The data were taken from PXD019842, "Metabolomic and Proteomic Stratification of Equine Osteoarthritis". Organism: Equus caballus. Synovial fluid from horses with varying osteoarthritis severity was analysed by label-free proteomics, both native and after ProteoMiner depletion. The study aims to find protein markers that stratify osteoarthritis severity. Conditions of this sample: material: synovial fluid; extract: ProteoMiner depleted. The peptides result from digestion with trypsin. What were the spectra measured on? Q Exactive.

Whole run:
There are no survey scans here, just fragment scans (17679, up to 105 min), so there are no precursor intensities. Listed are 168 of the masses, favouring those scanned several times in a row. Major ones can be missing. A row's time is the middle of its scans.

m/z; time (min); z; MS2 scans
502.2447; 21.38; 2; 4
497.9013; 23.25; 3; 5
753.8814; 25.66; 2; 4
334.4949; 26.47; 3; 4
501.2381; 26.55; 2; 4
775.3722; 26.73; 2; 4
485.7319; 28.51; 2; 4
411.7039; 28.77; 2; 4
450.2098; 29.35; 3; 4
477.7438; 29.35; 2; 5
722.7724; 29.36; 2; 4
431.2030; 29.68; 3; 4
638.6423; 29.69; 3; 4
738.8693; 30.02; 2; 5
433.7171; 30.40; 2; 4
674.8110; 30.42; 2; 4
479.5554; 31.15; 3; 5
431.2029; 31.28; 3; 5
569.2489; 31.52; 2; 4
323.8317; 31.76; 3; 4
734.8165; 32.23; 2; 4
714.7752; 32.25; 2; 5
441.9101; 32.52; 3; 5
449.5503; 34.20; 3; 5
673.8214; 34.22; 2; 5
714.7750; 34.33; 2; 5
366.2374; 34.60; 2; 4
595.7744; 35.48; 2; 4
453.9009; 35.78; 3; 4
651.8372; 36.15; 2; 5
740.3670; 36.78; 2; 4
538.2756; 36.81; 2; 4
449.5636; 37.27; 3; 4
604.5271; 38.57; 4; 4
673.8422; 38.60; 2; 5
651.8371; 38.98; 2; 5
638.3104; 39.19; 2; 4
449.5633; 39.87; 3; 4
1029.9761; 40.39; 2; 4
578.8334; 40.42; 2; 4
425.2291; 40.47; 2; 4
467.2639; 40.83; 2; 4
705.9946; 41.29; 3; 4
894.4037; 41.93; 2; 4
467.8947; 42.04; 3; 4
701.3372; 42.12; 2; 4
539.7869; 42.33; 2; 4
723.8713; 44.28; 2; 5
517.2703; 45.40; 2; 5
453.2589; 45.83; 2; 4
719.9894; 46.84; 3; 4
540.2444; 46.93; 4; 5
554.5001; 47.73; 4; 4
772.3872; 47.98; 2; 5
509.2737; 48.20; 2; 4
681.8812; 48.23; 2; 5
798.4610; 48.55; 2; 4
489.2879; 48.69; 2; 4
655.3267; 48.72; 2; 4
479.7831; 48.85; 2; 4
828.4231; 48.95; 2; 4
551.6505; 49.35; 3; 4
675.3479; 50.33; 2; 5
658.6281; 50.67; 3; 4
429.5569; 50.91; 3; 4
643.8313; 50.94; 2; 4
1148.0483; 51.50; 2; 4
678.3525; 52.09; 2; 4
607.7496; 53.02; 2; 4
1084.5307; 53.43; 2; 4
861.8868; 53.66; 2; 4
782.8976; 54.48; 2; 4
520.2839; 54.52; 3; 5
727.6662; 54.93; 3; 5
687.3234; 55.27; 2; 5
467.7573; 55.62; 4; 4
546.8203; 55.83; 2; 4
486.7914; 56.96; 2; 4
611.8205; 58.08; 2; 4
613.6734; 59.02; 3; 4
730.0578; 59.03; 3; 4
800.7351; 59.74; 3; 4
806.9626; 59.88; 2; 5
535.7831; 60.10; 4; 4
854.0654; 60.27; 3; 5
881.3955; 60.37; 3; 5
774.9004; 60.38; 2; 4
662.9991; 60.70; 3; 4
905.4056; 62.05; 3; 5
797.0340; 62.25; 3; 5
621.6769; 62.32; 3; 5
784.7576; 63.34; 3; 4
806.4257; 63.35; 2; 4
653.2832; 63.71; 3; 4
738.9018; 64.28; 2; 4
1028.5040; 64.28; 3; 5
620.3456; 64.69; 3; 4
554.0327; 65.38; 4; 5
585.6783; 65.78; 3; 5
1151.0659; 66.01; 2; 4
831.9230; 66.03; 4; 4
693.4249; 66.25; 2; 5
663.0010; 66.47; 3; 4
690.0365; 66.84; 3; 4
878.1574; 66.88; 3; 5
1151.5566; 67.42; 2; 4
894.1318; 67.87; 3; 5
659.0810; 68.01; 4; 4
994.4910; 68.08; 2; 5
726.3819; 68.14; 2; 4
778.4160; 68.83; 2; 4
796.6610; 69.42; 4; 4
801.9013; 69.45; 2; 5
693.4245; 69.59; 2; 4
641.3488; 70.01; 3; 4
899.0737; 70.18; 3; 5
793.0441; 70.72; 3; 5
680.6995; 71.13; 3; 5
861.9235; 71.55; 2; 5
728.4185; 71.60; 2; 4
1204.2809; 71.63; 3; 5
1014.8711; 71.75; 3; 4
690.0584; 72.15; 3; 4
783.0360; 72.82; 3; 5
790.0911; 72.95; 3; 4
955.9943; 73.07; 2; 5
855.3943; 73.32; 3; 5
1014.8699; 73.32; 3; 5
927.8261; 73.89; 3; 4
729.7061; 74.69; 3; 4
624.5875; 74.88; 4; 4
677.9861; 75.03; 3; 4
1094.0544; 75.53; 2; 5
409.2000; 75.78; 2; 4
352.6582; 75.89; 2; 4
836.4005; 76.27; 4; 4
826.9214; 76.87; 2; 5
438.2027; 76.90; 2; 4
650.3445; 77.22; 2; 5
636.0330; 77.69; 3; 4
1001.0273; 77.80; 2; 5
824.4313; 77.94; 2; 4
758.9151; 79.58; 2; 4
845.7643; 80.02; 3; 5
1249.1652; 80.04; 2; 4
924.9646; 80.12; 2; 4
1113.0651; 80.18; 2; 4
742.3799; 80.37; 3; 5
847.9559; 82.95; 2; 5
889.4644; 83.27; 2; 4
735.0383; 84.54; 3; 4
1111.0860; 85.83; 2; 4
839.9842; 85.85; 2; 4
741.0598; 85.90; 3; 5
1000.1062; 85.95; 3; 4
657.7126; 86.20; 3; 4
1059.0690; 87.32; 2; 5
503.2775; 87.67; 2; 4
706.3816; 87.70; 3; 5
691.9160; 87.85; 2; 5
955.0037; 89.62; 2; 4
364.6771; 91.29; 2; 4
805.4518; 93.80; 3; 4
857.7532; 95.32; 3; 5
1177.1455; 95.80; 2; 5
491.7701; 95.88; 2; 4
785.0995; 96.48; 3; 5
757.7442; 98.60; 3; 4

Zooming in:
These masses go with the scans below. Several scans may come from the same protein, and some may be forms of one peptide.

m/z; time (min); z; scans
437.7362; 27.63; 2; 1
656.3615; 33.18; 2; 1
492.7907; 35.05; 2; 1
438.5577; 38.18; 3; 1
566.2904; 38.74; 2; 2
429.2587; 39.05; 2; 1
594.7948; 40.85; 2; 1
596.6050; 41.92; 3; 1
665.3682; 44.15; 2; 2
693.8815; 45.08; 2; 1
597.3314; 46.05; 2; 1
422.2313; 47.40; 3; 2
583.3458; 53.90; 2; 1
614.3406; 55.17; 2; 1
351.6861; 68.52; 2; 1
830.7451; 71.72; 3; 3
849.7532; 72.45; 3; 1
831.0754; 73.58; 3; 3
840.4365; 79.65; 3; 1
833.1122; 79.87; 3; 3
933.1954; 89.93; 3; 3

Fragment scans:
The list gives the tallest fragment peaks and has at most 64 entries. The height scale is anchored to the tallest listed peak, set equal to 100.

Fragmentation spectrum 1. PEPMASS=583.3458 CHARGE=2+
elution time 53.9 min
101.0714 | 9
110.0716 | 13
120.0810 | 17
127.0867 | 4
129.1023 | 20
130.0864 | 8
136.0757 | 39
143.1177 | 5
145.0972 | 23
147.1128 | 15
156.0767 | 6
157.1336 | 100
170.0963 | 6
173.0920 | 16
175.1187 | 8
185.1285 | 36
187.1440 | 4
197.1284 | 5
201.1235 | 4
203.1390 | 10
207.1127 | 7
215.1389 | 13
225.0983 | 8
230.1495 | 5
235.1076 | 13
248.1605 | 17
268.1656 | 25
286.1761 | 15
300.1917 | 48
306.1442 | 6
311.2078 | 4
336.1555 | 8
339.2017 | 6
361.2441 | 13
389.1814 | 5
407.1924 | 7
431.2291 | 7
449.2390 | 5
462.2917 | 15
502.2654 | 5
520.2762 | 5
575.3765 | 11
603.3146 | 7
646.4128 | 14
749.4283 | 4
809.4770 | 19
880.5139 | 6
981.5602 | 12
Likeliest peptide: AITAYALTLTK
Assignment confidence: firm
Fragment matches:
m/z 157.13: a2
m/z 136.08: Imm-Y
m/z 185.13: b2
m/z 268.17: b3-H2O
m/z 145.10: int. TA-CO
m/z 129.10: y1-H2O
m/z 809.48: y7
m/z 248.16: y2
m/z 173.09: int. TA
m/z 462.29: y4
m/z 286.18: b3
m/z 147.11: y1
m/z 646.41: y6
m/z 361.24: y3
m/z 215.14: int. IT
m/z 235.11: int. AY
m/z 981.56: y9
m/z 575.38: y5
m/z 336.16: int. TAY
m/z 130.09: y1-NH3
m/z 407.19: int. TAYA
m/z 207.11: int. AY-CO
m/z 306.14: int. AYA
m/z 339.20: b4-H2O
m/z 880.51: y8
m/z 197.13: int. IT-H2O
m/z 520.28: b5
m/z 502.27: b5-H2O
m/z 230.15: y2-H2O
m/z 449.24: int. ITAY
m/z 187.14: int. IT-CO

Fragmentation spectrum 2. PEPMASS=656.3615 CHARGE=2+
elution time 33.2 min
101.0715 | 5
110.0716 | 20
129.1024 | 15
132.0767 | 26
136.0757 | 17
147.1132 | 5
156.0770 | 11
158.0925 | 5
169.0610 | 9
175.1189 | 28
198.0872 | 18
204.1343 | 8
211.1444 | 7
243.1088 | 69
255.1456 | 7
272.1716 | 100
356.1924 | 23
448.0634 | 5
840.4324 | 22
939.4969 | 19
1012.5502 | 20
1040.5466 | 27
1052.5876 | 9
Likeliest peptide: [Carbamidomethyl]-GQIVSVNREPR
Assignment confidence: tentative
Fragment matches:
m/z 272.17: y2
m/z 243.11: b2
m/z 175.12: y1
m/z 1040.55: b9
m/z 356.19: b3
m/z 840.43: y7-NH3
m/z 1012.55: a9
m/z 939.50: y8-NH3
m/z 1052.59: y9-NH3
m/z 255.15: y2-NH3
m/z 101.07: Imm-Q
m/z 158.09: y1-NH3

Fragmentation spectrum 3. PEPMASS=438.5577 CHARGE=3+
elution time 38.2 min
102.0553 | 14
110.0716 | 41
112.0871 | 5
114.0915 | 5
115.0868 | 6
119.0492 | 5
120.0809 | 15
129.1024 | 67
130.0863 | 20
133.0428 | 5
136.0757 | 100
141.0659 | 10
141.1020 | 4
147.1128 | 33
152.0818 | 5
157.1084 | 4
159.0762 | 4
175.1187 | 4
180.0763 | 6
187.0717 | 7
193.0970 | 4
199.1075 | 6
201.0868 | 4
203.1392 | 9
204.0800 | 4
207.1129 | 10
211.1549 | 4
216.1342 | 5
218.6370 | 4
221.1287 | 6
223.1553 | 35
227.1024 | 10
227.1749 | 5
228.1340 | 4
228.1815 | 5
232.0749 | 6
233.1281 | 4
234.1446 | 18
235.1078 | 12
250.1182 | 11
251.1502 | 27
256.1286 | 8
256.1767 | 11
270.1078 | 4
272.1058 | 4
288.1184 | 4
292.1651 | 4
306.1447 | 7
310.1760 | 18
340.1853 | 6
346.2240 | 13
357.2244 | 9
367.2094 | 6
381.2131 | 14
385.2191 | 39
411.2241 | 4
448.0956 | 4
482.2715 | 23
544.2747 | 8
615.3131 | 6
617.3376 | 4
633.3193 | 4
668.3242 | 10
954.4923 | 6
Likeliest peptide: AC[Carbamidomethyl]KPEIAYAYK
Assignment confidence: firm
Fragment matches:
m/z 136.08: Imm-Y
m/z 129.10: y1-H2O
m/z 147.11: y1
m/z 130.09: y1-NH3
m/z 310.18: y2
m/z 102.06: Imm-E
m/z 381.21: y3
m/z 544.27: y4
m/z 306.14: int. AYA
m/z 340.19: int. PEI
m/z 615.31: y5
m/z 954.49: y8
m/z 232.07: b2
m/z 133.04: Imm-C(cam)
m/z 204.08: a2
m/z 292.17: y2-H2O
m/z 411.22: int. PEIA

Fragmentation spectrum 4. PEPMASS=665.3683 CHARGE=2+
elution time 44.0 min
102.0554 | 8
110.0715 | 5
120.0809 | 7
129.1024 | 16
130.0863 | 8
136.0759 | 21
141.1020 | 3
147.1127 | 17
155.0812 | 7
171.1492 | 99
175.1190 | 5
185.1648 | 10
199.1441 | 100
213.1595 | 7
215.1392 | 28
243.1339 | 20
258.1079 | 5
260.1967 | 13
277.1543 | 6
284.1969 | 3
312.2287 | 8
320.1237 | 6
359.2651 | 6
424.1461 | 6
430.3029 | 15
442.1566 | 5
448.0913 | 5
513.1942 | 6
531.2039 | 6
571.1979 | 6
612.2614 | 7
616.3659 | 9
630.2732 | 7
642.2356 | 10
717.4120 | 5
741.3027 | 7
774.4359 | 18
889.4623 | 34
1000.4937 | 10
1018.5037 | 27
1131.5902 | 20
Likeliest peptide: VVIEDGTGEAVLK
Assignment confidence: firm
Fragment matches:
m/z 199.14: b2
m/z 171.15: a2
m/z 889.46: y9
m/z 215.14: int. IE-CO
m/z 1018.50: y10
m/z 243.13: int. IE
m/z 1131.59: y11
m/z 774.44: y8
m/z 147.11: y1
m/z 129.10: y1-H2O
m/z 430.30: y4
m/z 260.20: y2
m/z 185.16: int. VI-CO
m/z 1000.49: y10-H2O
m/z 616.37: y6
m/z 312.23: b3
m/z 102.06: Imm-E
m/z 130.09: y1-NH3
m/z 213.16: int. VI
m/z 359.27: y3
m/z 717.41: y7
m/z 258.11: int. GEA
m/z 284.20: int. AVL

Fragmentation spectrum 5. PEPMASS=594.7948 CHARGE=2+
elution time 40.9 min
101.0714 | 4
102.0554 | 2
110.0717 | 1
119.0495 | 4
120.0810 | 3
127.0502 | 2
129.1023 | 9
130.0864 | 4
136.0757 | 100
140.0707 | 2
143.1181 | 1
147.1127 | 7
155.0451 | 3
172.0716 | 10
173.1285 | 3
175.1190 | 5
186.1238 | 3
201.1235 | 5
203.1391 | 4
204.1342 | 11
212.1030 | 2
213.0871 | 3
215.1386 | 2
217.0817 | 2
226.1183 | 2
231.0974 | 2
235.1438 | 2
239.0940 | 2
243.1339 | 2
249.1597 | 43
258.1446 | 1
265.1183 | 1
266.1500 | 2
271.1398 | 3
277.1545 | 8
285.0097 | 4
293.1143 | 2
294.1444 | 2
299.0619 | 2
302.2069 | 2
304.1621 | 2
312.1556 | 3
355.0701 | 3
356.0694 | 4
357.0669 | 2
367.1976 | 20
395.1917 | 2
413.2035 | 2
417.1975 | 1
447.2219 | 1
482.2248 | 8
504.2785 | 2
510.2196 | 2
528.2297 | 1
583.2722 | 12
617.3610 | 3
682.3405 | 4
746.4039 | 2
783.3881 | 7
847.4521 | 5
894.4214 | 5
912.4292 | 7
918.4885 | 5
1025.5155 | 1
Likeliest peptide: YLQ[Deamidated]TVTDYGK
Assignment confidence: firm
Fragment matches:
m/z 136.08: Imm-Y
m/z 249.16: a2
m/z 367.20: y3
m/z 583.27: y5
m/z 204.13: y2
m/z 129.10: y1-H2O
m/z 482.22: y4
m/z 277.15: b2
m/z 147.11: y1
m/z 783.39: y7
m/z 912.43: y8
m/z 201.12: int. TV
m/z 894.42: y8-H2O
m/z 130.09: y1-NH3
m/z 682.34: y6
m/z 173.13: int. TV-CO
m/z 186.12: y2-H2O
m/z 213.09: int. Q[Deamidated]T-H2O
m/z 231.10: int. Q[Deamidated]T
m/z 215.14: int. LQ[Deamidated]-CO
m/z 243.13: int. LQ[Deamidated]
m/z 217.08: int. TD
m/z 417.20: int. TVTD
m/z 1025.52: y9

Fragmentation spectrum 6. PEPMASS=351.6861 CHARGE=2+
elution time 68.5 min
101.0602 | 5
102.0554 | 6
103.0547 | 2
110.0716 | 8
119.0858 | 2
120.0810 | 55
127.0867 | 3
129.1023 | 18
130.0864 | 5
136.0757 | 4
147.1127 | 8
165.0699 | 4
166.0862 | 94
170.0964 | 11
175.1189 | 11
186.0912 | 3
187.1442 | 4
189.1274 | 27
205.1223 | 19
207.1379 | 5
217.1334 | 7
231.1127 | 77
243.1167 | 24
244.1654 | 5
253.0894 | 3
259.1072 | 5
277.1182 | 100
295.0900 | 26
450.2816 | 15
Likeliest peptide: no reliable match

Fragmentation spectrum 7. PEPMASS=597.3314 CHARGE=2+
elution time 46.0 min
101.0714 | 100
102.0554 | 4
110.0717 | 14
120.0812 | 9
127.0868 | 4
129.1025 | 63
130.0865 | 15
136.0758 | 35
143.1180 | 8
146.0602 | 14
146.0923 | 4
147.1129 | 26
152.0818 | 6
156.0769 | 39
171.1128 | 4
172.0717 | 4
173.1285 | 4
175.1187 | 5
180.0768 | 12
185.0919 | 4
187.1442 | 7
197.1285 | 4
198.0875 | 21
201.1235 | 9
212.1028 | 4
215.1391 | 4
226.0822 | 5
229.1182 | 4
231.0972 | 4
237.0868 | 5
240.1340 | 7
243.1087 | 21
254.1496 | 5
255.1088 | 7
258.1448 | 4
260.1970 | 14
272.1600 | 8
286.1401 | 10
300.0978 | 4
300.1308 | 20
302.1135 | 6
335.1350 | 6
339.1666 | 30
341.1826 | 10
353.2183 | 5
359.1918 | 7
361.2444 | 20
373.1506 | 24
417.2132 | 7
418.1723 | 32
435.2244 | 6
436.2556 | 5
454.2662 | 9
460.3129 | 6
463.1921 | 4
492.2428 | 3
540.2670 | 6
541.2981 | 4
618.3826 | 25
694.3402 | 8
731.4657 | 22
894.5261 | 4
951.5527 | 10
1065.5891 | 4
Likeliest peptide: [Carbamidomethyl]-ANGYLGTVTIK
Assignment confidence: good
Fragment matches:
m/z 101.07: a1
m/z 129.10: y1-H2O
m/z 136.08: Imm-Y
m/z 147.11: y1
m/z 618.38: y6
m/z 731.47: y7
m/z 243.11: b2
m/z 300.13: b3
m/z 361.24: y3
m/z 130.09: y1-NH3
m/z 260.20: y2
m/z 951.55: y9
m/z 201.12: int. TV
m/z 143.12: int. LG-CO
m/z 272.16: int. LGT
m/z 240.13: int. GTV-H2O
m/z 187.14: int. TI-CO
m/z 359.19: int. GTVT
m/z 435.22: int. YLGT
m/z 460.31: y4
m/z 335.14: int. NGY
m/z 226.08: b2-NH3
m/z 254.15: int. LGT-H2O
m/z 1065.59: y10
m/z 197.13: int. TI-H2O
m/z 173.13: int. TV-CO
m/z 894.53: y8
m/z 215.14: int. TI
m/z 258.14: int. GTV
m/z 171.11: int. LG
m/z 172.07: int. NG
m/z 463.19: b4

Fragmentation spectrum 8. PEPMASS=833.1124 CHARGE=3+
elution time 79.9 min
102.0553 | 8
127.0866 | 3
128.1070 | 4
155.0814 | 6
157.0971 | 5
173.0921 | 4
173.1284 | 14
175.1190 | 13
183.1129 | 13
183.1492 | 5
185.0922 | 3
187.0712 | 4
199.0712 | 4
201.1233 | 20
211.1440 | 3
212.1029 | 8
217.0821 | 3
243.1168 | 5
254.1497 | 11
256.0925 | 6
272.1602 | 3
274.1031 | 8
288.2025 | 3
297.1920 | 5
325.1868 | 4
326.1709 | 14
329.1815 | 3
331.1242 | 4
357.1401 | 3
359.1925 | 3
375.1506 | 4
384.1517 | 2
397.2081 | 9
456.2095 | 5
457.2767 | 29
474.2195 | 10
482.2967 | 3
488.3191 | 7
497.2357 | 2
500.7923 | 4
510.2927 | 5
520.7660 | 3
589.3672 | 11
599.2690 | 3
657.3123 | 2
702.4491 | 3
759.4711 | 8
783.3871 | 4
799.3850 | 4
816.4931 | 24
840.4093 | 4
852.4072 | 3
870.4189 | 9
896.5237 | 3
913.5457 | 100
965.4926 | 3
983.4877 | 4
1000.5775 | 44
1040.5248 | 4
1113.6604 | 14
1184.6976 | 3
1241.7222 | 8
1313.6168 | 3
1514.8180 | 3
Likeliest peptide: VTASDPLDALGSEGALSPGGLTSLLR
Assignment confidence: firm
Fragment matches:
m/z 913.55: y9
m/z 1000.58: y10
m/z 457.28: y9 2+
m/z 816.49: y8
m/z 201.12: b2
m/z 173.13: a2
m/z 1113.66: y11
m/z 326.17: int. DPL
m/z 183.11: b2-H2O
m/z 175.12: y1
m/z 589.37: y5
m/z 254.15: b3-H2O
m/z 474.22: b5
m/z 870.42: b9
m/z 397.21: int. PLDA
m/z 212.10: int. PGG
m/z 274.10: int. ASD
m/z 759.47: y7
m/z 1241.72: y13
m/z 102.06: Imm-E
m/z 488.32: y4
m/z 256.09: int. ASD-H2O
m/z 155.08: int. PG
m/z 456.21: b5-H2O
m/z 510.29: int. PLDAL
m/z 183.15: int. PL-CO
m/z 157.10: int. SP-CO
m/z 325.19: int. PGGL
m/z 187.07: int. DA
m/z 173.09: int. TA
m/z 375.15: int. TASD
m/z 1040.52: b11
m/z 799.39: b8
m/z 331.12: int. GSEG
m/z 500.79: y10 2+
m/z 199.07: int. SE-H2O
m/z 702.45: y6
m/z 896.52: y9-NH3
m/z 185.09: int. SP
m/z 127.09: int. PG-CO
m/z 852.41: b9-H2O
m/z 359.19: b4
m/z 288.20: y2
m/z 217.08: int. SE
m/z 211.14: int. PL
m/z 965.49: b10-H2O
m/z 1514.82: y16
m/z 272.16: b3
m/z 1313.62: b14
m/z 1184.70: y12
m/z 329.18: int. ALGS

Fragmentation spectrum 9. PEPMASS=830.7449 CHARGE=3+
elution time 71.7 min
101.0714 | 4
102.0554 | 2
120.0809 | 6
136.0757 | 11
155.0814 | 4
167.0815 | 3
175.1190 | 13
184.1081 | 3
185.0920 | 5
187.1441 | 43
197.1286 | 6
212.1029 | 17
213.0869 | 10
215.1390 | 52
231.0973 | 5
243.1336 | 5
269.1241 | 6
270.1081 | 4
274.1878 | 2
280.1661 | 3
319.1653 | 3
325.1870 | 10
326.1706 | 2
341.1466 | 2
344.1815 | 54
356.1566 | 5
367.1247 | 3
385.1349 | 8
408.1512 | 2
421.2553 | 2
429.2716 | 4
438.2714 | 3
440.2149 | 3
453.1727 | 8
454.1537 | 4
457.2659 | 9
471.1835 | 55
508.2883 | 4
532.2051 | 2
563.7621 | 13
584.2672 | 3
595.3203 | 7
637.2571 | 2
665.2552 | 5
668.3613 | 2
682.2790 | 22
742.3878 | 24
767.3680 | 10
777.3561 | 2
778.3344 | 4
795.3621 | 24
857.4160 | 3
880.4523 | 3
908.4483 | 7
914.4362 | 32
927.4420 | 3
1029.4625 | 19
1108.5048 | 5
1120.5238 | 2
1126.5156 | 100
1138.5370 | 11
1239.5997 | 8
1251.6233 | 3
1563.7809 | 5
Likeliest peptide: TLEIPGNSDPNIIPDGDFSSFVR
Assignment confidence: firm
Fragment matches:
m/z 1126.52: y10
m/z 471.18: int. PGNSD
m/z 344.18: b3
m/z 215.14: b2
m/z 187.14: a2
m/z 914.44: y8
m/z 742.39: y6
m/z 1029.46: y9
m/z 212.10: int. PN
m/z 563.76: y10 2+
m/z 175.12: y1
m/z 1138.54: b11
m/z 325.19: int. PNI
m/z 213.09: int. DP
m/z 457.27: b4
m/z 385.13: int. PDGD
m/z 1239.60: y11
m/z 595.32: y5
m/z 120.08: Imm-F
m/z 197.13: b2-H2O
m/z 269.12: int. PGN
m/z 1563.78: y14
m/z 185.09: int. DP-CO
m/z 1108.50: y10-H2O
m/z 356.16: int. PGNS
m/z 243.13: int. LE
m/z 508.29: y4
m/z 270.11: int. PDG
m/z 429.27: a4
m/z 155.08: int. PG
m/z 857.42: y7
m/z 440.21: int. DPNI
m/z 184.11: int. PN-CO
m/z 927.44: b9
m/z 438.27: int. PNII
m/z 1251.62: b12
m/z 326.17: b3-H2O
m/z 421.26: y3
m/z 102.06: Imm-E
m/z 532.21: int. PDGDF
m/z 274.19: y2
m/z 1120.52: b11-H2O

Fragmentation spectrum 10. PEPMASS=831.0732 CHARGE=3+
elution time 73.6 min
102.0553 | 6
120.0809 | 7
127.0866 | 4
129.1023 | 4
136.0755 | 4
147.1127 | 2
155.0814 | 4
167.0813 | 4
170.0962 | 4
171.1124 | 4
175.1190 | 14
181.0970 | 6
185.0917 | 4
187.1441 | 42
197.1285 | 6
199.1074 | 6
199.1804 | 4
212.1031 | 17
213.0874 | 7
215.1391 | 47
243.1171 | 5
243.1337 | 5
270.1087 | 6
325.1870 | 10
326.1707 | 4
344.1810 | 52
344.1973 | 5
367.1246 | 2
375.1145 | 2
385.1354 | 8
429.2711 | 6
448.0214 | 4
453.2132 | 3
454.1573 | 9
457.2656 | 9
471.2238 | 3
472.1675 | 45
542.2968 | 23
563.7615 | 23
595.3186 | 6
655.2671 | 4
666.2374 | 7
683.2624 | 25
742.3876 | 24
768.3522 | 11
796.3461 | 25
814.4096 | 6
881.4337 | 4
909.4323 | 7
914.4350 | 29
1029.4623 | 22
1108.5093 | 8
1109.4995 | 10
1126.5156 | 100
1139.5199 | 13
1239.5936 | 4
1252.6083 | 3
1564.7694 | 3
Relative to scan 9, this peptide measures about 0.98 Da heavier. The peaks in common include scan 9's y1, y5, y6, y8, y9, y10, y10 2+ and y11. Moved by the same mass: scan 9's b11 to 1139.52, b12 to 1252.61, y14 to 1564.77.
Likeliest peptide: TLEIPGNSDPN[Deamidated]IIPDGDFSSFVR
Assignment confidence: good
Fragment matches:
m/z 1126.52: y10
m/z 344.18: b3
m/z 215.14: b2
m/z 187.14: a2
m/z 914.44: y8
m/z 742.39: y6
m/z 563.76: y10 2+
m/z 1029.46: y9
m/z 175.12: y1
m/z 1139.52: b11
m/z 457.27: b4
m/z 385.14: int. PDGD
m/z 1108.51: y10-H2O
m/z 909.43: b9-H2O
m/z 120.08: Imm-F
m/z 213.09: int. DP
m/z 429.27: a4
m/z 197.13: b2-H2O
m/z 270.11: int. PDG
m/z 595.32: y5
m/z 102.06: Imm-E
m/z 243.13: int. LE
m/z 155.08: int. PG
m/z 326.17: b3-H2O
m/z 185.09: int. DP-CO
m/z 127.09: int. PG-CO
m/z 1239.59: y11
m/z 1564.77: y14
m/z 1252.61: b12

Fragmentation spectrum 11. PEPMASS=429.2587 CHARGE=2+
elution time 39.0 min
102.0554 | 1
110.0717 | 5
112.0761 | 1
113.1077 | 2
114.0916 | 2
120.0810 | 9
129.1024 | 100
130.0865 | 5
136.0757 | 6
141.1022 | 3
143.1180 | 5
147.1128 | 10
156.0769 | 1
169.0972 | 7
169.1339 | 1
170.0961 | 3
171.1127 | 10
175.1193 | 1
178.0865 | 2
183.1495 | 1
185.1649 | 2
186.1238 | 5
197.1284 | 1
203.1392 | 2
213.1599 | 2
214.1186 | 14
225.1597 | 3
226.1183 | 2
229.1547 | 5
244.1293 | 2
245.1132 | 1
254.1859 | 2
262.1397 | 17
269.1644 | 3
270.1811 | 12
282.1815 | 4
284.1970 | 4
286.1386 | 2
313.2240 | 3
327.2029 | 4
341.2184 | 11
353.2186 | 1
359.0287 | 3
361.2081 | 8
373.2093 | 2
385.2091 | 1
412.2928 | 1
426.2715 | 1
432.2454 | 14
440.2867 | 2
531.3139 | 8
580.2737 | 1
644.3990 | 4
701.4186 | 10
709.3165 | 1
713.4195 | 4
Likeliest peptide: [Carbamidomethyl]-VGLVAVDK
Assignment confidence: good
Fragment matches:
m/z 129.10: a1
m/z 262.14: y2
m/z 214.12: b2
m/z 432.25: y4
m/z 270.18: int. GLV
m/z 341.22: int. GLVA
m/z 147.11: y1
m/z 171.11: int. GL
m/z 701.42: y7
m/z 361.21: y3
m/z 531.31: y5
m/z 186.12: a2
m/z 143.12: int. GL-CO
m/z 130.09: y1-NH3
m/z 327.20: b3
m/z 644.40: y6
m/z 284.20: int. LVA
m/z 244.13: y2-H2O
m/z 185.16: int. LV-CO
m/z 213.16: int. LV
m/z 286.14: int. AVD
m/z 385.21: int. VAVD
m/z 426.27: b4
m/z 245.11: y2-NH3

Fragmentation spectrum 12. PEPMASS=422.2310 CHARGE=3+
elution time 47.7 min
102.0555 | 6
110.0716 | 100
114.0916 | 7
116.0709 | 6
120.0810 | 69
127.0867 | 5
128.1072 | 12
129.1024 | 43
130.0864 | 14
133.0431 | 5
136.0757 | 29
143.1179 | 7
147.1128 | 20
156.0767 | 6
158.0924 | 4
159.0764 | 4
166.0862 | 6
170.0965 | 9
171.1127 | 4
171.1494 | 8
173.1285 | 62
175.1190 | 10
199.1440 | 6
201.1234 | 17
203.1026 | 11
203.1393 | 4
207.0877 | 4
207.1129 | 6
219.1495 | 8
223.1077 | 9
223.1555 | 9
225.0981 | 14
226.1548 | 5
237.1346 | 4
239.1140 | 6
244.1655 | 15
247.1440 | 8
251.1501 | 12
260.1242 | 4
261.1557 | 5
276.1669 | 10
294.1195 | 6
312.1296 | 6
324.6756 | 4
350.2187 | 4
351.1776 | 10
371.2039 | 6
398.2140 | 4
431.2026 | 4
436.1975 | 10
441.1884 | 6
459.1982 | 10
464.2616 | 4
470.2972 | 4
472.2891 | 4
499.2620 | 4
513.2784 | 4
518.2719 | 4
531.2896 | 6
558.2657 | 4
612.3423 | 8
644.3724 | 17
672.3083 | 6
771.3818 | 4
Likeliest peptide: HSSFVNVHLPK
Assignment confidence: firm
Fragment matches:
m/z 110.07: Imm-H
m/z 120.08: Imm-F
m/z 129.10: y1-H2O
m/z 147.11: y1
m/z 244.17: y2
m/z 225.10: b2
m/z 130.09: y1-NH3
m/z 459.20: b4
m/z 351.18: int. NVH
m/z 441.19: b4-H2O
m/z 312.13: b3
m/z 672.31: b6
m/z 294.12: b3-H2O
m/z 226.15: y2-H2O
m/z 771.38: b7
m/z 464.26: int. NVHL
m/z 207.09: b2-H2O
m/z 350.22: int. VHL
m/z 558.27: b5
m/z 431.20: a4

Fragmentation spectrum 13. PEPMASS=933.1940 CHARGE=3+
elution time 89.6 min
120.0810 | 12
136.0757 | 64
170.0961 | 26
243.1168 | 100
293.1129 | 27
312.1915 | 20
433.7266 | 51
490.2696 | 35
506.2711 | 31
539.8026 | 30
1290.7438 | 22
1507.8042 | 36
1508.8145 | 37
Likeliest peptide: QVREPGQALVVLPLTITTDFIPSFR
Assignment confidence: tentative
Fragment matches:
m/z 433.73: b8 2+
m/z 1508.81: y13 iso1
m/z 1507.80: y13
m/z 490.27: b9 2+
m/z 506.27: y4
m/z 539.80: b10 2+
m/z 1290.74: b12
m/z 312.19: int. PLT
m/z 120.08: Imm-F

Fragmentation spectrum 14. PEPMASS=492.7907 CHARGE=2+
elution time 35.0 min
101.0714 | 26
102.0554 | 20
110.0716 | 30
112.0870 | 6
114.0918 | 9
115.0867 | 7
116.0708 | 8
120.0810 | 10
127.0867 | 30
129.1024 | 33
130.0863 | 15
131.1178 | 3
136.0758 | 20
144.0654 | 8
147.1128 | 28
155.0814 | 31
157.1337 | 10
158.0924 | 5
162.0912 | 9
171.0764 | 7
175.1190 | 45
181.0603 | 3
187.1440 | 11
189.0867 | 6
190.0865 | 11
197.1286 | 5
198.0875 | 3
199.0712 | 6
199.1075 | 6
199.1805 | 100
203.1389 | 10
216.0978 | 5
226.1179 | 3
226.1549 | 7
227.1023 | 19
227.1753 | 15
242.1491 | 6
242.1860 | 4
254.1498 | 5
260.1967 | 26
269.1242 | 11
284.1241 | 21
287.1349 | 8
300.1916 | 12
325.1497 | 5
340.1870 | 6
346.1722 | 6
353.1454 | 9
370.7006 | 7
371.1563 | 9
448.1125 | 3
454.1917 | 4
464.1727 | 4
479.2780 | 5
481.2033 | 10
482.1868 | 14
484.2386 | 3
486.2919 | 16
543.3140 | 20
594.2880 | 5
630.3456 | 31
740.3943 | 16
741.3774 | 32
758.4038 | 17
Likeliest peptide: LIQSGPELK
Assignment confidence: firm
Fragment matches:
m/z 199.18: a2
m/z 129.10: y1-H2O
m/z 741.38: y7-NH3
m/z 630.35: y6
m/z 147.11: y1
m/z 101.07: Imm-Q
m/z 260.20: y2
m/z 284.12: int. GPE
m/z 102.06: Imm-E
m/z 543.31: y5
m/z 758.40: y7
m/z 486.29: y4
m/z 740.39: y7-H2O
m/z 227.18: b2
m/z 130.09: y1-NH3
m/z 371.16: int. SGPE
m/z 370.70: y7-H2O 2+
m/z 340.19: int. PEL
m/z 242.19: y2-H2O

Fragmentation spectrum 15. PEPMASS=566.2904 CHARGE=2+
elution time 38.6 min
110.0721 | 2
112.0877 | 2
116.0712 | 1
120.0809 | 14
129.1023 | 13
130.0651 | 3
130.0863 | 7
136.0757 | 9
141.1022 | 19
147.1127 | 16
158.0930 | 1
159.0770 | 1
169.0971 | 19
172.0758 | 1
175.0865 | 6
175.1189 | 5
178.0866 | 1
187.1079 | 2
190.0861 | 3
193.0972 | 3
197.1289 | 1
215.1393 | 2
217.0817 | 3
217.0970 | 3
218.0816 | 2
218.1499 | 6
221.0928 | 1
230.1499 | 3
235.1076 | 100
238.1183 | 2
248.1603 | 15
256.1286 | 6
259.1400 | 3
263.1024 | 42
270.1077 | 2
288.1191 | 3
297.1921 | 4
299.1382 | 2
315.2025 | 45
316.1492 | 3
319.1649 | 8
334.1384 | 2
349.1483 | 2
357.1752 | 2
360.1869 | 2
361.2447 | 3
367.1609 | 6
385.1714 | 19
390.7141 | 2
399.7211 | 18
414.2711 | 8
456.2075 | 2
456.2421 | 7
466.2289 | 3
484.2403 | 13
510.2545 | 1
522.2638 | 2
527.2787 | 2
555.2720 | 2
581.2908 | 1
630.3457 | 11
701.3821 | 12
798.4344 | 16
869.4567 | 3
Likeliest peptide: DFAPASEVPAK
Assignment confidence: firm
Fragment matches:
m/z 235.11: a2
m/z 315.20: y3
m/z 263.10: b2
m/z 169.10: int. AP
m/z 385.17: int. PASE
m/z 141.10: int. AP-CO
m/z 399.72: y8 2+
m/z 147.11: y1
m/z 798.43: y8
m/z 120.08: Imm-F
m/z 484.24: int. PASEV
m/z 129.10: y1-H2O
m/z 701.38: y7
m/z 630.35: y6
m/z 414.27: y4
m/z 130.09: y1-NH3
m/z 218.15: y2
m/z 256.13: int. PAS
m/z 297.19: y3-H2O
m/z 316.15: int. SEV
m/z 217.08: int. SE
m/z 288.12: int. ASE
m/z 390.71: y8-H2O 2+
m/z 238.12: int. PAS-H2O
m/z 334.14: b3
m/z 270.11: int. ASE-H2O
m/z 197.13: int. VP
m/z 159.08: int. AS
m/z 581.29: int. PASEVP

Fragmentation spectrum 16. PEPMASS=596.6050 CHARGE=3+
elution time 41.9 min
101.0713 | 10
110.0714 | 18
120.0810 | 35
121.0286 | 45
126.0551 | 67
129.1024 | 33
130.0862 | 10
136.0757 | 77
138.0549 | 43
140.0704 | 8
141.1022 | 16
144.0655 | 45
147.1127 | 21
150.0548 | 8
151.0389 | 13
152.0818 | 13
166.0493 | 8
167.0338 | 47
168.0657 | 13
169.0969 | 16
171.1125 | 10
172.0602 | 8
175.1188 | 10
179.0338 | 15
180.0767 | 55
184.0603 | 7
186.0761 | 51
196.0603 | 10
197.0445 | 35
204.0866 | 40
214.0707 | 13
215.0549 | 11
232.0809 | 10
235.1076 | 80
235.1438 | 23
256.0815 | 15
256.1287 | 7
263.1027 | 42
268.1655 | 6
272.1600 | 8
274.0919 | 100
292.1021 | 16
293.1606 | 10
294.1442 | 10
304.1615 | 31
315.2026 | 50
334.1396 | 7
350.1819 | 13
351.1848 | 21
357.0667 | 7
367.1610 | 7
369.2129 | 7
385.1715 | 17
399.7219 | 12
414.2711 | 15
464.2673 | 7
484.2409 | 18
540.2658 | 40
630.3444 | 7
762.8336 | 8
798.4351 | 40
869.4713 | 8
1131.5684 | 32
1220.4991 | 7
Likeliest peptide: DFAPAS[Glycan:O-HexNAc1Hex1NeuAc1]EVPAK
Assignment confidence: good
Fragment matches:
m/z 274.09: oxonium NeuAc-H2O
m/z 235.11: a2
m/z 186.08: oxonium HexNAc-H2O
m/z 315.20: y3
m/z 144.07: oxonium HexNAc fragment
m/z 138.05: oxonium HexNAc fragment
m/z 263.10: b2
m/z 204.09: oxonium HexNAc
m/z 798.44: y8
m/z 120.08: Imm-F
m/z 129.10: y1-H2O
m/z 1131.57: Y0
m/z 147.11: y1
m/z 484.24: int. PASEV
m/z 385.17: int. PASE
m/z 169.10: int. AP
m/z 292.10: oxonium NeuAc
m/z 141.10: int. AP-CO
m/z 414.27: y4
m/z 168.07: oxonium HexNAc-2H2O
m/z 399.72: y8 2+
m/z 130.09: y1-NH3
m/z 869.47: y9
m/z 272.16: y5 2+
m/z 334.14: b3
m/z 256.13: int. PAS
m/z 630.34: y6
m/z 268.17: int. VPA

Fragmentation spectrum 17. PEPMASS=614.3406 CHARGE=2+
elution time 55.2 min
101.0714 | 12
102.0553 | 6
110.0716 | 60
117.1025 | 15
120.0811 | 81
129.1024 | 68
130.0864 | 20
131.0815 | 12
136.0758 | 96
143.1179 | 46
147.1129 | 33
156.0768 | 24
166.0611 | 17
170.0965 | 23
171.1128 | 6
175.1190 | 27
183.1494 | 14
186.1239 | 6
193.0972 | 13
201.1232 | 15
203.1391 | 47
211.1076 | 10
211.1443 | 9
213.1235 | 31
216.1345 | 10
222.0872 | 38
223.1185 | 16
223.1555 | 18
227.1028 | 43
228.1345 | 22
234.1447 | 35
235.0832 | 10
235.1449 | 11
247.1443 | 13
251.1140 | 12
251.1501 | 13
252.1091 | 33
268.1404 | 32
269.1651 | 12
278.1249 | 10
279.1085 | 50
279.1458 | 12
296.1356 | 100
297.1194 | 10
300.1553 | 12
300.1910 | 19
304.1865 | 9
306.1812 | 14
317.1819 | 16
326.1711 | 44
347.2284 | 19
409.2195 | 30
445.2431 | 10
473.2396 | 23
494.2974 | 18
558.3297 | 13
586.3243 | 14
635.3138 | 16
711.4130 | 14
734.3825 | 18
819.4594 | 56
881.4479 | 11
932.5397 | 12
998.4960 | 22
Likeliest peptide: TH[Carbamidomethyl]IPEVFLSK
Assignment confidence: tentative
Not ruled out: [Carbamidomethyl]-THIPEVFLSK [speculative]
Fragment matches, assuming the first:
m/z 296.14: b2
m/z 120.08: Imm-F
m/z 129.10: y1-H2O
m/z 110.07: Imm-H
m/z 819.46: y7
m/z 326.17: int. PEV
m/z 234.14: y2
m/z 147.11: y1
m/z 268.14: a2
m/z 409.22: b3
m/z 473.24: int. PEVF
m/z 130.09: y1-NH3
m/z 347.23: y3
m/z 494.30: y4
m/z 734.38: b6
m/z 635.31: b5
m/z 586.32: int. PEVFL
m/z 932.54: y8
m/z 881.45: b7
m/z 278.12: b2-H2O
m/z 216.13: y2-H2O
m/z 102.06: Imm-E

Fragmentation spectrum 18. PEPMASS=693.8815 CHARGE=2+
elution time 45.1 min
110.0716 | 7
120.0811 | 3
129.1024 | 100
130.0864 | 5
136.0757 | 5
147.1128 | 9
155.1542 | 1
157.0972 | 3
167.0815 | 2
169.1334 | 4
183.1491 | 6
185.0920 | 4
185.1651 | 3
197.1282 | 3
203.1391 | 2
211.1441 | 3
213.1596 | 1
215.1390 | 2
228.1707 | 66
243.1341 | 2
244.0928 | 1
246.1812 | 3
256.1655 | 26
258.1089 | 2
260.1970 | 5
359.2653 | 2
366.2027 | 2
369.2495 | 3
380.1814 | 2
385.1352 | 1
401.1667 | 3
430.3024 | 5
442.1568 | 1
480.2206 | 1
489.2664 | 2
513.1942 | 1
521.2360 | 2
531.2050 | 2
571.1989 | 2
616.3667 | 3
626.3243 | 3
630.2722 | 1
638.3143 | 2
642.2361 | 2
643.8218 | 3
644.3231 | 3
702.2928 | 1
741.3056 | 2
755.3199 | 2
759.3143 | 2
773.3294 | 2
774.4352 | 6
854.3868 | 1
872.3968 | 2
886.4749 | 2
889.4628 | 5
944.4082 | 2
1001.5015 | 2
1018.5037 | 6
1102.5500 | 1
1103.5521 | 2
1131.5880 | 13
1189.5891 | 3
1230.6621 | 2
Relative to scan 4, this peptide measures about 57.03 Da heavier. Shared peaks include scan 4's y2, y3, y4, y6, y8, y9, y10 and y11. Shifted by that mass: that scan's b2 to 256.17, b3 to 369.25.
Likeliest peptide: [Carbamidomethyl]-VVIEDGTGEAVLK
Assignment confidence: good
Fragment matches:
m/z 129.10: a1
m/z 228.17: a2
m/z 256.17: b2
m/z 1131.59: y11
m/z 147.11: y1
m/z 1018.50: y10
m/z 774.44: y8
m/z 889.46: y9
m/z 130.09: y1-NH3
m/z 430.30: y4
m/z 260.20: y2
m/z 157.10: b1
m/z 185.17: int. VI-CO
m/z 616.37: y6
m/z 369.25: b3
m/z 258.11: int. GEA
m/z 359.27: y3
m/z 1230.66: y12
m/z 243.13: int. IE
m/z 215.14: int. IE-CO
m/z 213.16: int. VI

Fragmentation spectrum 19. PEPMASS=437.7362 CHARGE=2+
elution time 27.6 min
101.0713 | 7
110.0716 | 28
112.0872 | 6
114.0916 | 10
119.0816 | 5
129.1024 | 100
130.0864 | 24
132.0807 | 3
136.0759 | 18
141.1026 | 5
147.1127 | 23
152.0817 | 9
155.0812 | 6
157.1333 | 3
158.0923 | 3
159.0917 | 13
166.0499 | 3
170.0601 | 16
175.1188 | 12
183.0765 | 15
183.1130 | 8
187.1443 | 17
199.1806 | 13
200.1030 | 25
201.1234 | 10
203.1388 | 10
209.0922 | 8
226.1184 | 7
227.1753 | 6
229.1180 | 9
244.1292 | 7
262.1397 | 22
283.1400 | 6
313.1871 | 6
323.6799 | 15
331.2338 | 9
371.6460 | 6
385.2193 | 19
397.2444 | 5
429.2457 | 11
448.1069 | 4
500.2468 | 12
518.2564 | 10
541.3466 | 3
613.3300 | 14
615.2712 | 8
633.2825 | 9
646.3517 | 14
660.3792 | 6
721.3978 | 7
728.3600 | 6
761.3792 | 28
Likeliest peptide: LDDRLDK
Assignment confidence: good
Fragment matches:
m/z 129.10: y1-H2O
m/z 761.38: y6
m/z 130.09: y1-NH3
m/z 147.11: y1
m/z 262.14: y2
m/z 385.22: int. DRL
m/z 323.68: y5 2+
m/z 613.33: b5
m/z 646.35: y5
m/z 500.25: b4
m/z 201.12: a2
m/z 229.12: b2
m/z 244.13: y2-H2O
m/z 728.36: b6
m/z 112.09: Imm-R-NH3

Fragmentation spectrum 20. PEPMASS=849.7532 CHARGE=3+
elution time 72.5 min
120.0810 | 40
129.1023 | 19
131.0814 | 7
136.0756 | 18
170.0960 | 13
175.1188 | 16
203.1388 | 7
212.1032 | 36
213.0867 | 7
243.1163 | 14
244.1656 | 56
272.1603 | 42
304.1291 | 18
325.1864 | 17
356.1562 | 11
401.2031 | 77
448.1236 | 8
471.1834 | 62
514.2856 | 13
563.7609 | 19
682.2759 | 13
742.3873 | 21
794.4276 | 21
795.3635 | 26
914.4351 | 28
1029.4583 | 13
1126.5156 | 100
Likeliest peptide: [Carbamidomethyl]-TLEIPGNSDPNIIPDGDFSSFVR
Assignment confidence: speculative
Fragment matches:
m/z 1126.52: y10
m/z 401.20: b3
m/z 471.18: int. PGNSD
m/z 244.17: a2
m/z 272.16: b2
m/z 120.08: Imm-F
m/z 212.10: int. PN
m/z 914.44: y8
m/z 742.39: y6
m/z 563.76: y10 2+
m/z 325.19: int. PNI
m/z 175.12: y1
m/z 1029.46: y9
m/z 514.29: b4
m/z 356.16: int. PGNS
m/z 131.08: a1
m/z 213.09: int. DP

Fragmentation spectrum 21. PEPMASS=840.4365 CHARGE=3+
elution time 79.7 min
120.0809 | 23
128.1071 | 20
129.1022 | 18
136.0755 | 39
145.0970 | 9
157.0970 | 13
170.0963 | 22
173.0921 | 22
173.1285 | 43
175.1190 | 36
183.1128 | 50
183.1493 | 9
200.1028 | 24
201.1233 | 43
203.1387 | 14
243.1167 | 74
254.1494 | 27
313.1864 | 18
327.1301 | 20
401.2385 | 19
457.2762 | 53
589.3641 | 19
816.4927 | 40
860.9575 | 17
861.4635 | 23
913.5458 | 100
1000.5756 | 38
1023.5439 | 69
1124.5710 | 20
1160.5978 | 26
Likeliest peptide: VTASDPLDALGSEGALSPGGLTSLLR, carrying a sodium ion in place of a proton (+21.982 Da) at an undetermined site
Assignment confidence: tentative
Fragment matches:
m/z 913.55: y9
m/z 1023.54: y21 2+
m/z 457.28: y9 2+
m/z 183.11: b2-H2O
m/z 173.13: a2
m/z 201.12: b2
m/z 816.49: y8
m/z 1000.58: y10
m/z 175.12: y1
m/z 254.15: b3-H2O
m/z 861.46: y18 2+ iso1
m/z 173.09: int. TA
m/z 1124.57: y23 2+
m/z 589.36: y5
m/z 860.96: y18 2+
m/z 145.10: int. TA-CO

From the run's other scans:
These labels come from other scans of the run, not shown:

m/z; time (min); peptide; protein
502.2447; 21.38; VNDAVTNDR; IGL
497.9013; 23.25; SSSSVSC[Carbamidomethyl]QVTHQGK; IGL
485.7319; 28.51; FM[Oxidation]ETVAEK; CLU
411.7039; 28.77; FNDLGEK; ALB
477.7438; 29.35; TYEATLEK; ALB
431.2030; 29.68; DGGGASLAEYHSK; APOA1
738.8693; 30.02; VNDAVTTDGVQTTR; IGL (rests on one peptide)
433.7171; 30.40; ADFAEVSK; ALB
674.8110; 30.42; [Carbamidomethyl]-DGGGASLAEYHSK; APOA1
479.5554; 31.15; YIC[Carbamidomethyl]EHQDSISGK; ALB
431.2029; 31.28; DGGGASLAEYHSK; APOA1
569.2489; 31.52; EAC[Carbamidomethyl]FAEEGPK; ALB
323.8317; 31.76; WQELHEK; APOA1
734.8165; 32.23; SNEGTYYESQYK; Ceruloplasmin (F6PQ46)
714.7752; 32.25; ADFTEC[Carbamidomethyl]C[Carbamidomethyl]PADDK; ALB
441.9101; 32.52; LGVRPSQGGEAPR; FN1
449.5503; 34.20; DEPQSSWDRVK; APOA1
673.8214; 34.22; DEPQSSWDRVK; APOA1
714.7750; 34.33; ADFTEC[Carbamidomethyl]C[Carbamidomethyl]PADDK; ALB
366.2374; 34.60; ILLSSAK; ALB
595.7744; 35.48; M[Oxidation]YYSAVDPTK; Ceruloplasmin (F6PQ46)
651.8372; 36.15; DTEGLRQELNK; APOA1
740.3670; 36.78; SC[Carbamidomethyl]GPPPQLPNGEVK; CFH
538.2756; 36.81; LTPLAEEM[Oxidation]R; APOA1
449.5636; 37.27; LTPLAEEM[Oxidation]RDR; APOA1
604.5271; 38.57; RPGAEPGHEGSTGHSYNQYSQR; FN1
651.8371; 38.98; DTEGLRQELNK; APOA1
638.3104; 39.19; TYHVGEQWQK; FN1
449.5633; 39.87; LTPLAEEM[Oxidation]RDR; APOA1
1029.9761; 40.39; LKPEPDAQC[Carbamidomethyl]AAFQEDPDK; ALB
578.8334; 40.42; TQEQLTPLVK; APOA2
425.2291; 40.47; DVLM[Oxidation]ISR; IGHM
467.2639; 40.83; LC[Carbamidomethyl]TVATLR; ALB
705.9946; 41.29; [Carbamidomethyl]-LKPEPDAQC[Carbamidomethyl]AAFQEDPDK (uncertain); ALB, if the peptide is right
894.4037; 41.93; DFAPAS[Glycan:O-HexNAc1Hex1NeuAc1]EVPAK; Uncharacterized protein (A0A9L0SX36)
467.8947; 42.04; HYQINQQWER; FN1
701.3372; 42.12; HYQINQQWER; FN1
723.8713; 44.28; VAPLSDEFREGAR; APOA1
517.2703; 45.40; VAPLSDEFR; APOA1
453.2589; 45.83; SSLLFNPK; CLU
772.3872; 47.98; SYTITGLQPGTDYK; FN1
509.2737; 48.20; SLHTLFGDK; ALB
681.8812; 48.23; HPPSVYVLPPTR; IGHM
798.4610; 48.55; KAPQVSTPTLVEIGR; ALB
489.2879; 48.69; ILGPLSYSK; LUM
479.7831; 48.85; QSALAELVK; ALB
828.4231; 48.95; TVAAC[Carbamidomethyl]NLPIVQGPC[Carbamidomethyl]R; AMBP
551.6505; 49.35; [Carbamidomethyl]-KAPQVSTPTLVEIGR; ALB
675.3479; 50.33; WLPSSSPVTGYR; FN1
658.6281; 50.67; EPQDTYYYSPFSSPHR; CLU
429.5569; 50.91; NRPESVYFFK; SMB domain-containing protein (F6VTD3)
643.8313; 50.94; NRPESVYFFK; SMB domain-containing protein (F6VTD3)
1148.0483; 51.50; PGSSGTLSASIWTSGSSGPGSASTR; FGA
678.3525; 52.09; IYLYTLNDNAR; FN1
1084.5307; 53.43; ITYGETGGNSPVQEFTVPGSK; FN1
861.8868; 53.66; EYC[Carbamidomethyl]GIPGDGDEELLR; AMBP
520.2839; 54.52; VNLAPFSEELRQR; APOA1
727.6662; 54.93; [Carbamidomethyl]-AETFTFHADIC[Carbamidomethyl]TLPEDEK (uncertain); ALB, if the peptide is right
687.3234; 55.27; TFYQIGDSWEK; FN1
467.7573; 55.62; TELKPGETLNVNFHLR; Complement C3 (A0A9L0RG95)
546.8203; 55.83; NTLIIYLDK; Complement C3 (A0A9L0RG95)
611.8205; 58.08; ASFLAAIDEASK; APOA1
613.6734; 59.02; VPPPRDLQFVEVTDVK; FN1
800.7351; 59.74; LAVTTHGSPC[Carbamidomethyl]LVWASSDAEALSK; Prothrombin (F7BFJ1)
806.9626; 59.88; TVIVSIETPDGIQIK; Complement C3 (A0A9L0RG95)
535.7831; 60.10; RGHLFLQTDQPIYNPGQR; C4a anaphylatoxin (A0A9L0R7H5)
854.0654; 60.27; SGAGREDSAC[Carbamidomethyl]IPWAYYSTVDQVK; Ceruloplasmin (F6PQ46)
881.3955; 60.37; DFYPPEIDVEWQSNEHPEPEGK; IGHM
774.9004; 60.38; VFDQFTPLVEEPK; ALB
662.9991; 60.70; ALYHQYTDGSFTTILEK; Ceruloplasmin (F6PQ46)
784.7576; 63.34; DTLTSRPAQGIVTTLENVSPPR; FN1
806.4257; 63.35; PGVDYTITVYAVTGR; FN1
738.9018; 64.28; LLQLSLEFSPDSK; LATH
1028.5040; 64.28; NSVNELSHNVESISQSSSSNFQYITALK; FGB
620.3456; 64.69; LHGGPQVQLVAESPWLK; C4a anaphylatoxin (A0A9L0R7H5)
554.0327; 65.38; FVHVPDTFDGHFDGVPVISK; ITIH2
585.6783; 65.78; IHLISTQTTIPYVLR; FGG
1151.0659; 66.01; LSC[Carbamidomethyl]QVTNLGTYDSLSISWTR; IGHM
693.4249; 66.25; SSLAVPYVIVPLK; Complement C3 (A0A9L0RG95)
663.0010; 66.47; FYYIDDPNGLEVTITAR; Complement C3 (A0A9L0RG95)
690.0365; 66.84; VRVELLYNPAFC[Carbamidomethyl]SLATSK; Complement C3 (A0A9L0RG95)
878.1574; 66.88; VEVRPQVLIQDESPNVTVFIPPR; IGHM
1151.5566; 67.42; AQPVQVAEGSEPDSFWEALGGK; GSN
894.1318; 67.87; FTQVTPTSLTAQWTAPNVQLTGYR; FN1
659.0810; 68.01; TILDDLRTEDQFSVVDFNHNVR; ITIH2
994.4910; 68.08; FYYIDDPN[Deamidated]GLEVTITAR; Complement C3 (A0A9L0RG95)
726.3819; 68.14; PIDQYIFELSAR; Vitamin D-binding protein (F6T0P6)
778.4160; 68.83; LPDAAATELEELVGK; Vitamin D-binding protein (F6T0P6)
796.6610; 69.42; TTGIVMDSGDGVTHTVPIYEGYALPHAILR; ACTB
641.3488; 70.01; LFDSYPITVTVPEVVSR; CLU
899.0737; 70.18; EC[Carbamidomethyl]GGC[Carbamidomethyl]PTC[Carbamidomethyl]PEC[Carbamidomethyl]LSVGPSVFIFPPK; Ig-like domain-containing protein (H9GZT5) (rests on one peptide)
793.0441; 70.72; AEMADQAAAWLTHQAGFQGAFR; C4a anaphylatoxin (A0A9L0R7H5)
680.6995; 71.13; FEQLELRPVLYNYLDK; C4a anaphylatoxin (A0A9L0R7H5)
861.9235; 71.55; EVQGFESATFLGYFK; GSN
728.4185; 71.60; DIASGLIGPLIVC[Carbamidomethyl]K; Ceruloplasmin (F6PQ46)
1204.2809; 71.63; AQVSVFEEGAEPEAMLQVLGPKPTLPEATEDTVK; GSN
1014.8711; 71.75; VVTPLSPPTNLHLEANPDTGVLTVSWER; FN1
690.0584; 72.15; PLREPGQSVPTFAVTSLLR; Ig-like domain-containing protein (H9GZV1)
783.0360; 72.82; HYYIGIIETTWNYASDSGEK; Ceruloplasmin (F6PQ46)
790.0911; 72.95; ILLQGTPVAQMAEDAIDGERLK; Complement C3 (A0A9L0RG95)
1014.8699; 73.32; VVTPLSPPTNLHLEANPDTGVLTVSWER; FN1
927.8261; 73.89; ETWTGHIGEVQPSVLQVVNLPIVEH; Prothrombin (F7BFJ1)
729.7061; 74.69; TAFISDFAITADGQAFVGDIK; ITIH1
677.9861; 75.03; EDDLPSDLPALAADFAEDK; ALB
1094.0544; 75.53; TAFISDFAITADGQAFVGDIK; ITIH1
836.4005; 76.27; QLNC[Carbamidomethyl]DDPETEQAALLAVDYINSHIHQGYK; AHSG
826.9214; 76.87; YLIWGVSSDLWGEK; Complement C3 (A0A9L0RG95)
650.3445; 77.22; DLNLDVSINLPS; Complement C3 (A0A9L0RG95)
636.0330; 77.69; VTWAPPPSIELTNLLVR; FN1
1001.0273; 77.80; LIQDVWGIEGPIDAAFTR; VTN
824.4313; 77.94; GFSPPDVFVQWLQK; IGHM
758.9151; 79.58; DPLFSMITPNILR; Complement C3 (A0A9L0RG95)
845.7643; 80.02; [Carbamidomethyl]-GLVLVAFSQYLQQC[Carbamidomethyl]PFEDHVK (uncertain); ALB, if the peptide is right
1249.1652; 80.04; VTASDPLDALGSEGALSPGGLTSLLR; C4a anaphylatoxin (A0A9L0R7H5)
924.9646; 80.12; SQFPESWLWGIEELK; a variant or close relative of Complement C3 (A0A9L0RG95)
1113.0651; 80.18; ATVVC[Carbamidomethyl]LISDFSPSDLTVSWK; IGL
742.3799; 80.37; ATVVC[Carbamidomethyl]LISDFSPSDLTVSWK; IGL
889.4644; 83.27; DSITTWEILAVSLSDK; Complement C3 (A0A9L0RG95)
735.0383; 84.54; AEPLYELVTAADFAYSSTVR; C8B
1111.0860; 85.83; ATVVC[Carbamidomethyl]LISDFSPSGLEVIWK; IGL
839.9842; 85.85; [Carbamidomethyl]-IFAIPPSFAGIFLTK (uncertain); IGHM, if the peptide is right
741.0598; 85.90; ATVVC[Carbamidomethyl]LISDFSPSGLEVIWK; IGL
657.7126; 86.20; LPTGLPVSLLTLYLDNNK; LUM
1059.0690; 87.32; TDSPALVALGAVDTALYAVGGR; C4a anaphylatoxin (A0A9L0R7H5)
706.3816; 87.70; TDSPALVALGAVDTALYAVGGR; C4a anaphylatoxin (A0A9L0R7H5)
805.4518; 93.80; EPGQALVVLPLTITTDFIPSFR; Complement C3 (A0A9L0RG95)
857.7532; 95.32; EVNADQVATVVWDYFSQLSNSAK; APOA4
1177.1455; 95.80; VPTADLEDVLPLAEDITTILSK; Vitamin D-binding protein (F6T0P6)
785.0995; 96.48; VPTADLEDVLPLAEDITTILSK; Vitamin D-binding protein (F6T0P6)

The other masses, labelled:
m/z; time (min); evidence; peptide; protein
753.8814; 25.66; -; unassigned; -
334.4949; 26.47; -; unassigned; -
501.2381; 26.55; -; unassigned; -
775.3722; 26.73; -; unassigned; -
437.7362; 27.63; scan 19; LDDRLDK; a variant or close relative of Complement C3 (A0A9L0RG95)
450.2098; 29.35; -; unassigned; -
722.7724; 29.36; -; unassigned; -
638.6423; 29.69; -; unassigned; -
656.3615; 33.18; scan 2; [Carbamidomethyl]-GQIVSVNREPR (only a guess); C4a anaphylatoxin (A0A9L0R7H5), if the peptide is right
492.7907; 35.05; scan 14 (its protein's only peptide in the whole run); LIQSGPELK; Ig-like domain-containing protein (A0A3Q2H306) (rests on one peptide)
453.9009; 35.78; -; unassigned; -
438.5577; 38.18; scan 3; AC[Carbamidomethyl]KPEIAYAYK; Complement C5 (A0A9L0RMF3)
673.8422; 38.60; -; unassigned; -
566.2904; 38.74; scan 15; DFAPASEVPAK; Uncharacterized protein (A0A9L0SX36)
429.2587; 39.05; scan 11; [Carbamidomethyl]-VGLVAVDK; Complement C3 (A0A9L0RG95)
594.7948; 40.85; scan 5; YLQ[Deamidated]TVTDYGK; APOA2
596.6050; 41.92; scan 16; DFAPAS[Glycan:O-HexNAc1Hex1NeuAc1]EVPAK; Uncharacterized protein (A0A9L0SX36)
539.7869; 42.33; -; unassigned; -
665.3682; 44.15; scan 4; VVIEDGTGEAVLK; Complement C3 (A0A9L0RG95)
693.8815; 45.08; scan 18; [Carbamidomethyl]-VVIEDGTGEAVLK; Complement C3 (A0A9L0RG95)
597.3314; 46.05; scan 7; [Carbamidomethyl]-ANGYLGTVTIK; Complement C3 (A0A9L0RG95)
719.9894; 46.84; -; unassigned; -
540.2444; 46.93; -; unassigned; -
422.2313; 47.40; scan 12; HSSFVNVHLPK; SERPINA1
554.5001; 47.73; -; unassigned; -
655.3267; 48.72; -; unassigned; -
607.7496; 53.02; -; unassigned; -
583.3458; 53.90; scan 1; AITAYALTLTK; C4a anaphylatoxin (A0A9L0R7H5)
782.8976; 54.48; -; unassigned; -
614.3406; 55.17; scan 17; TH[Carbamidomethyl]IPEVFLSK (uncertain); Vitamin D-binding protein (F6T0P6), if the peptide is right
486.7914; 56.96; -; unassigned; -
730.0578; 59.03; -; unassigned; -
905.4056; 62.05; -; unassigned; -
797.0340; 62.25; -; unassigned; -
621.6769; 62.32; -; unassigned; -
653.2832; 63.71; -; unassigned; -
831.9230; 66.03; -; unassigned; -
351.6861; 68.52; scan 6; unassigned; -
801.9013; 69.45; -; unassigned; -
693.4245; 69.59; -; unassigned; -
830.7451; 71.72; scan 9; TLEIPGNSDPNIIPDGDFSSFVR; C4a anaphylatoxin (A0A9L0R7H5)
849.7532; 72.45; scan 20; [Carbamidomethyl]-TLEIPGNSDPNIIPDGDFSSFVR (only a guess); C4a anaphylatoxin (A0A9L0R7H5), if the peptide is right
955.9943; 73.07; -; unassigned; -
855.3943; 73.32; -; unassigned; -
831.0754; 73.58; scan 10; TLEIPGNSDPN[Deamidated]IIPDGDFSSFVR; C4a anaphylatoxin (A0A9L0R7H5)
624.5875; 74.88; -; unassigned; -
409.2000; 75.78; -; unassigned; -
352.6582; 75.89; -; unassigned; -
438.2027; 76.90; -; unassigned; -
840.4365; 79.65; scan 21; VTASDPLDALGSEGALSPGGLTSLLR plus a sodium ion in place of a proton (+21.982 Da), site not determined (only a guess); C4a anaphylatoxin (A0A9L0R7H5), if the peptide is right
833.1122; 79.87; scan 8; VTASDPLDALGSEGALSPGGLTSLLR; C4a anaphylatoxin (A0A9L0R7H5)
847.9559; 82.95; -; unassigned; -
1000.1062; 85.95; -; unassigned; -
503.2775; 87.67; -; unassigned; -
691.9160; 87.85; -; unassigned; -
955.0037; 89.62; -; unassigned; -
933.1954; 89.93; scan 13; QVREPGQALVVLPLTITTDFIPSFR (uncertain); Complement C3 (A0A9L0RG95), if the peptide is right
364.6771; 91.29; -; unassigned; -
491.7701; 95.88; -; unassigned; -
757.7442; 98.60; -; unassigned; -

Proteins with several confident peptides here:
- Scans 1, 8, 9 and 10: 3 peptides of C4a anaphylatoxin (LOC100059239, A0A9L0R7H5). These scans cover residues 957-1005 and 1194-1204 of its 1744 residues. Scans 2, 20 and 21 may belong here too.
- Scans 4, 7, 11, 18 and 19: 4 peptides of Complement C3 (C3, A0A9L0RG95) or of its close relatives. Scan 13 may belong here too.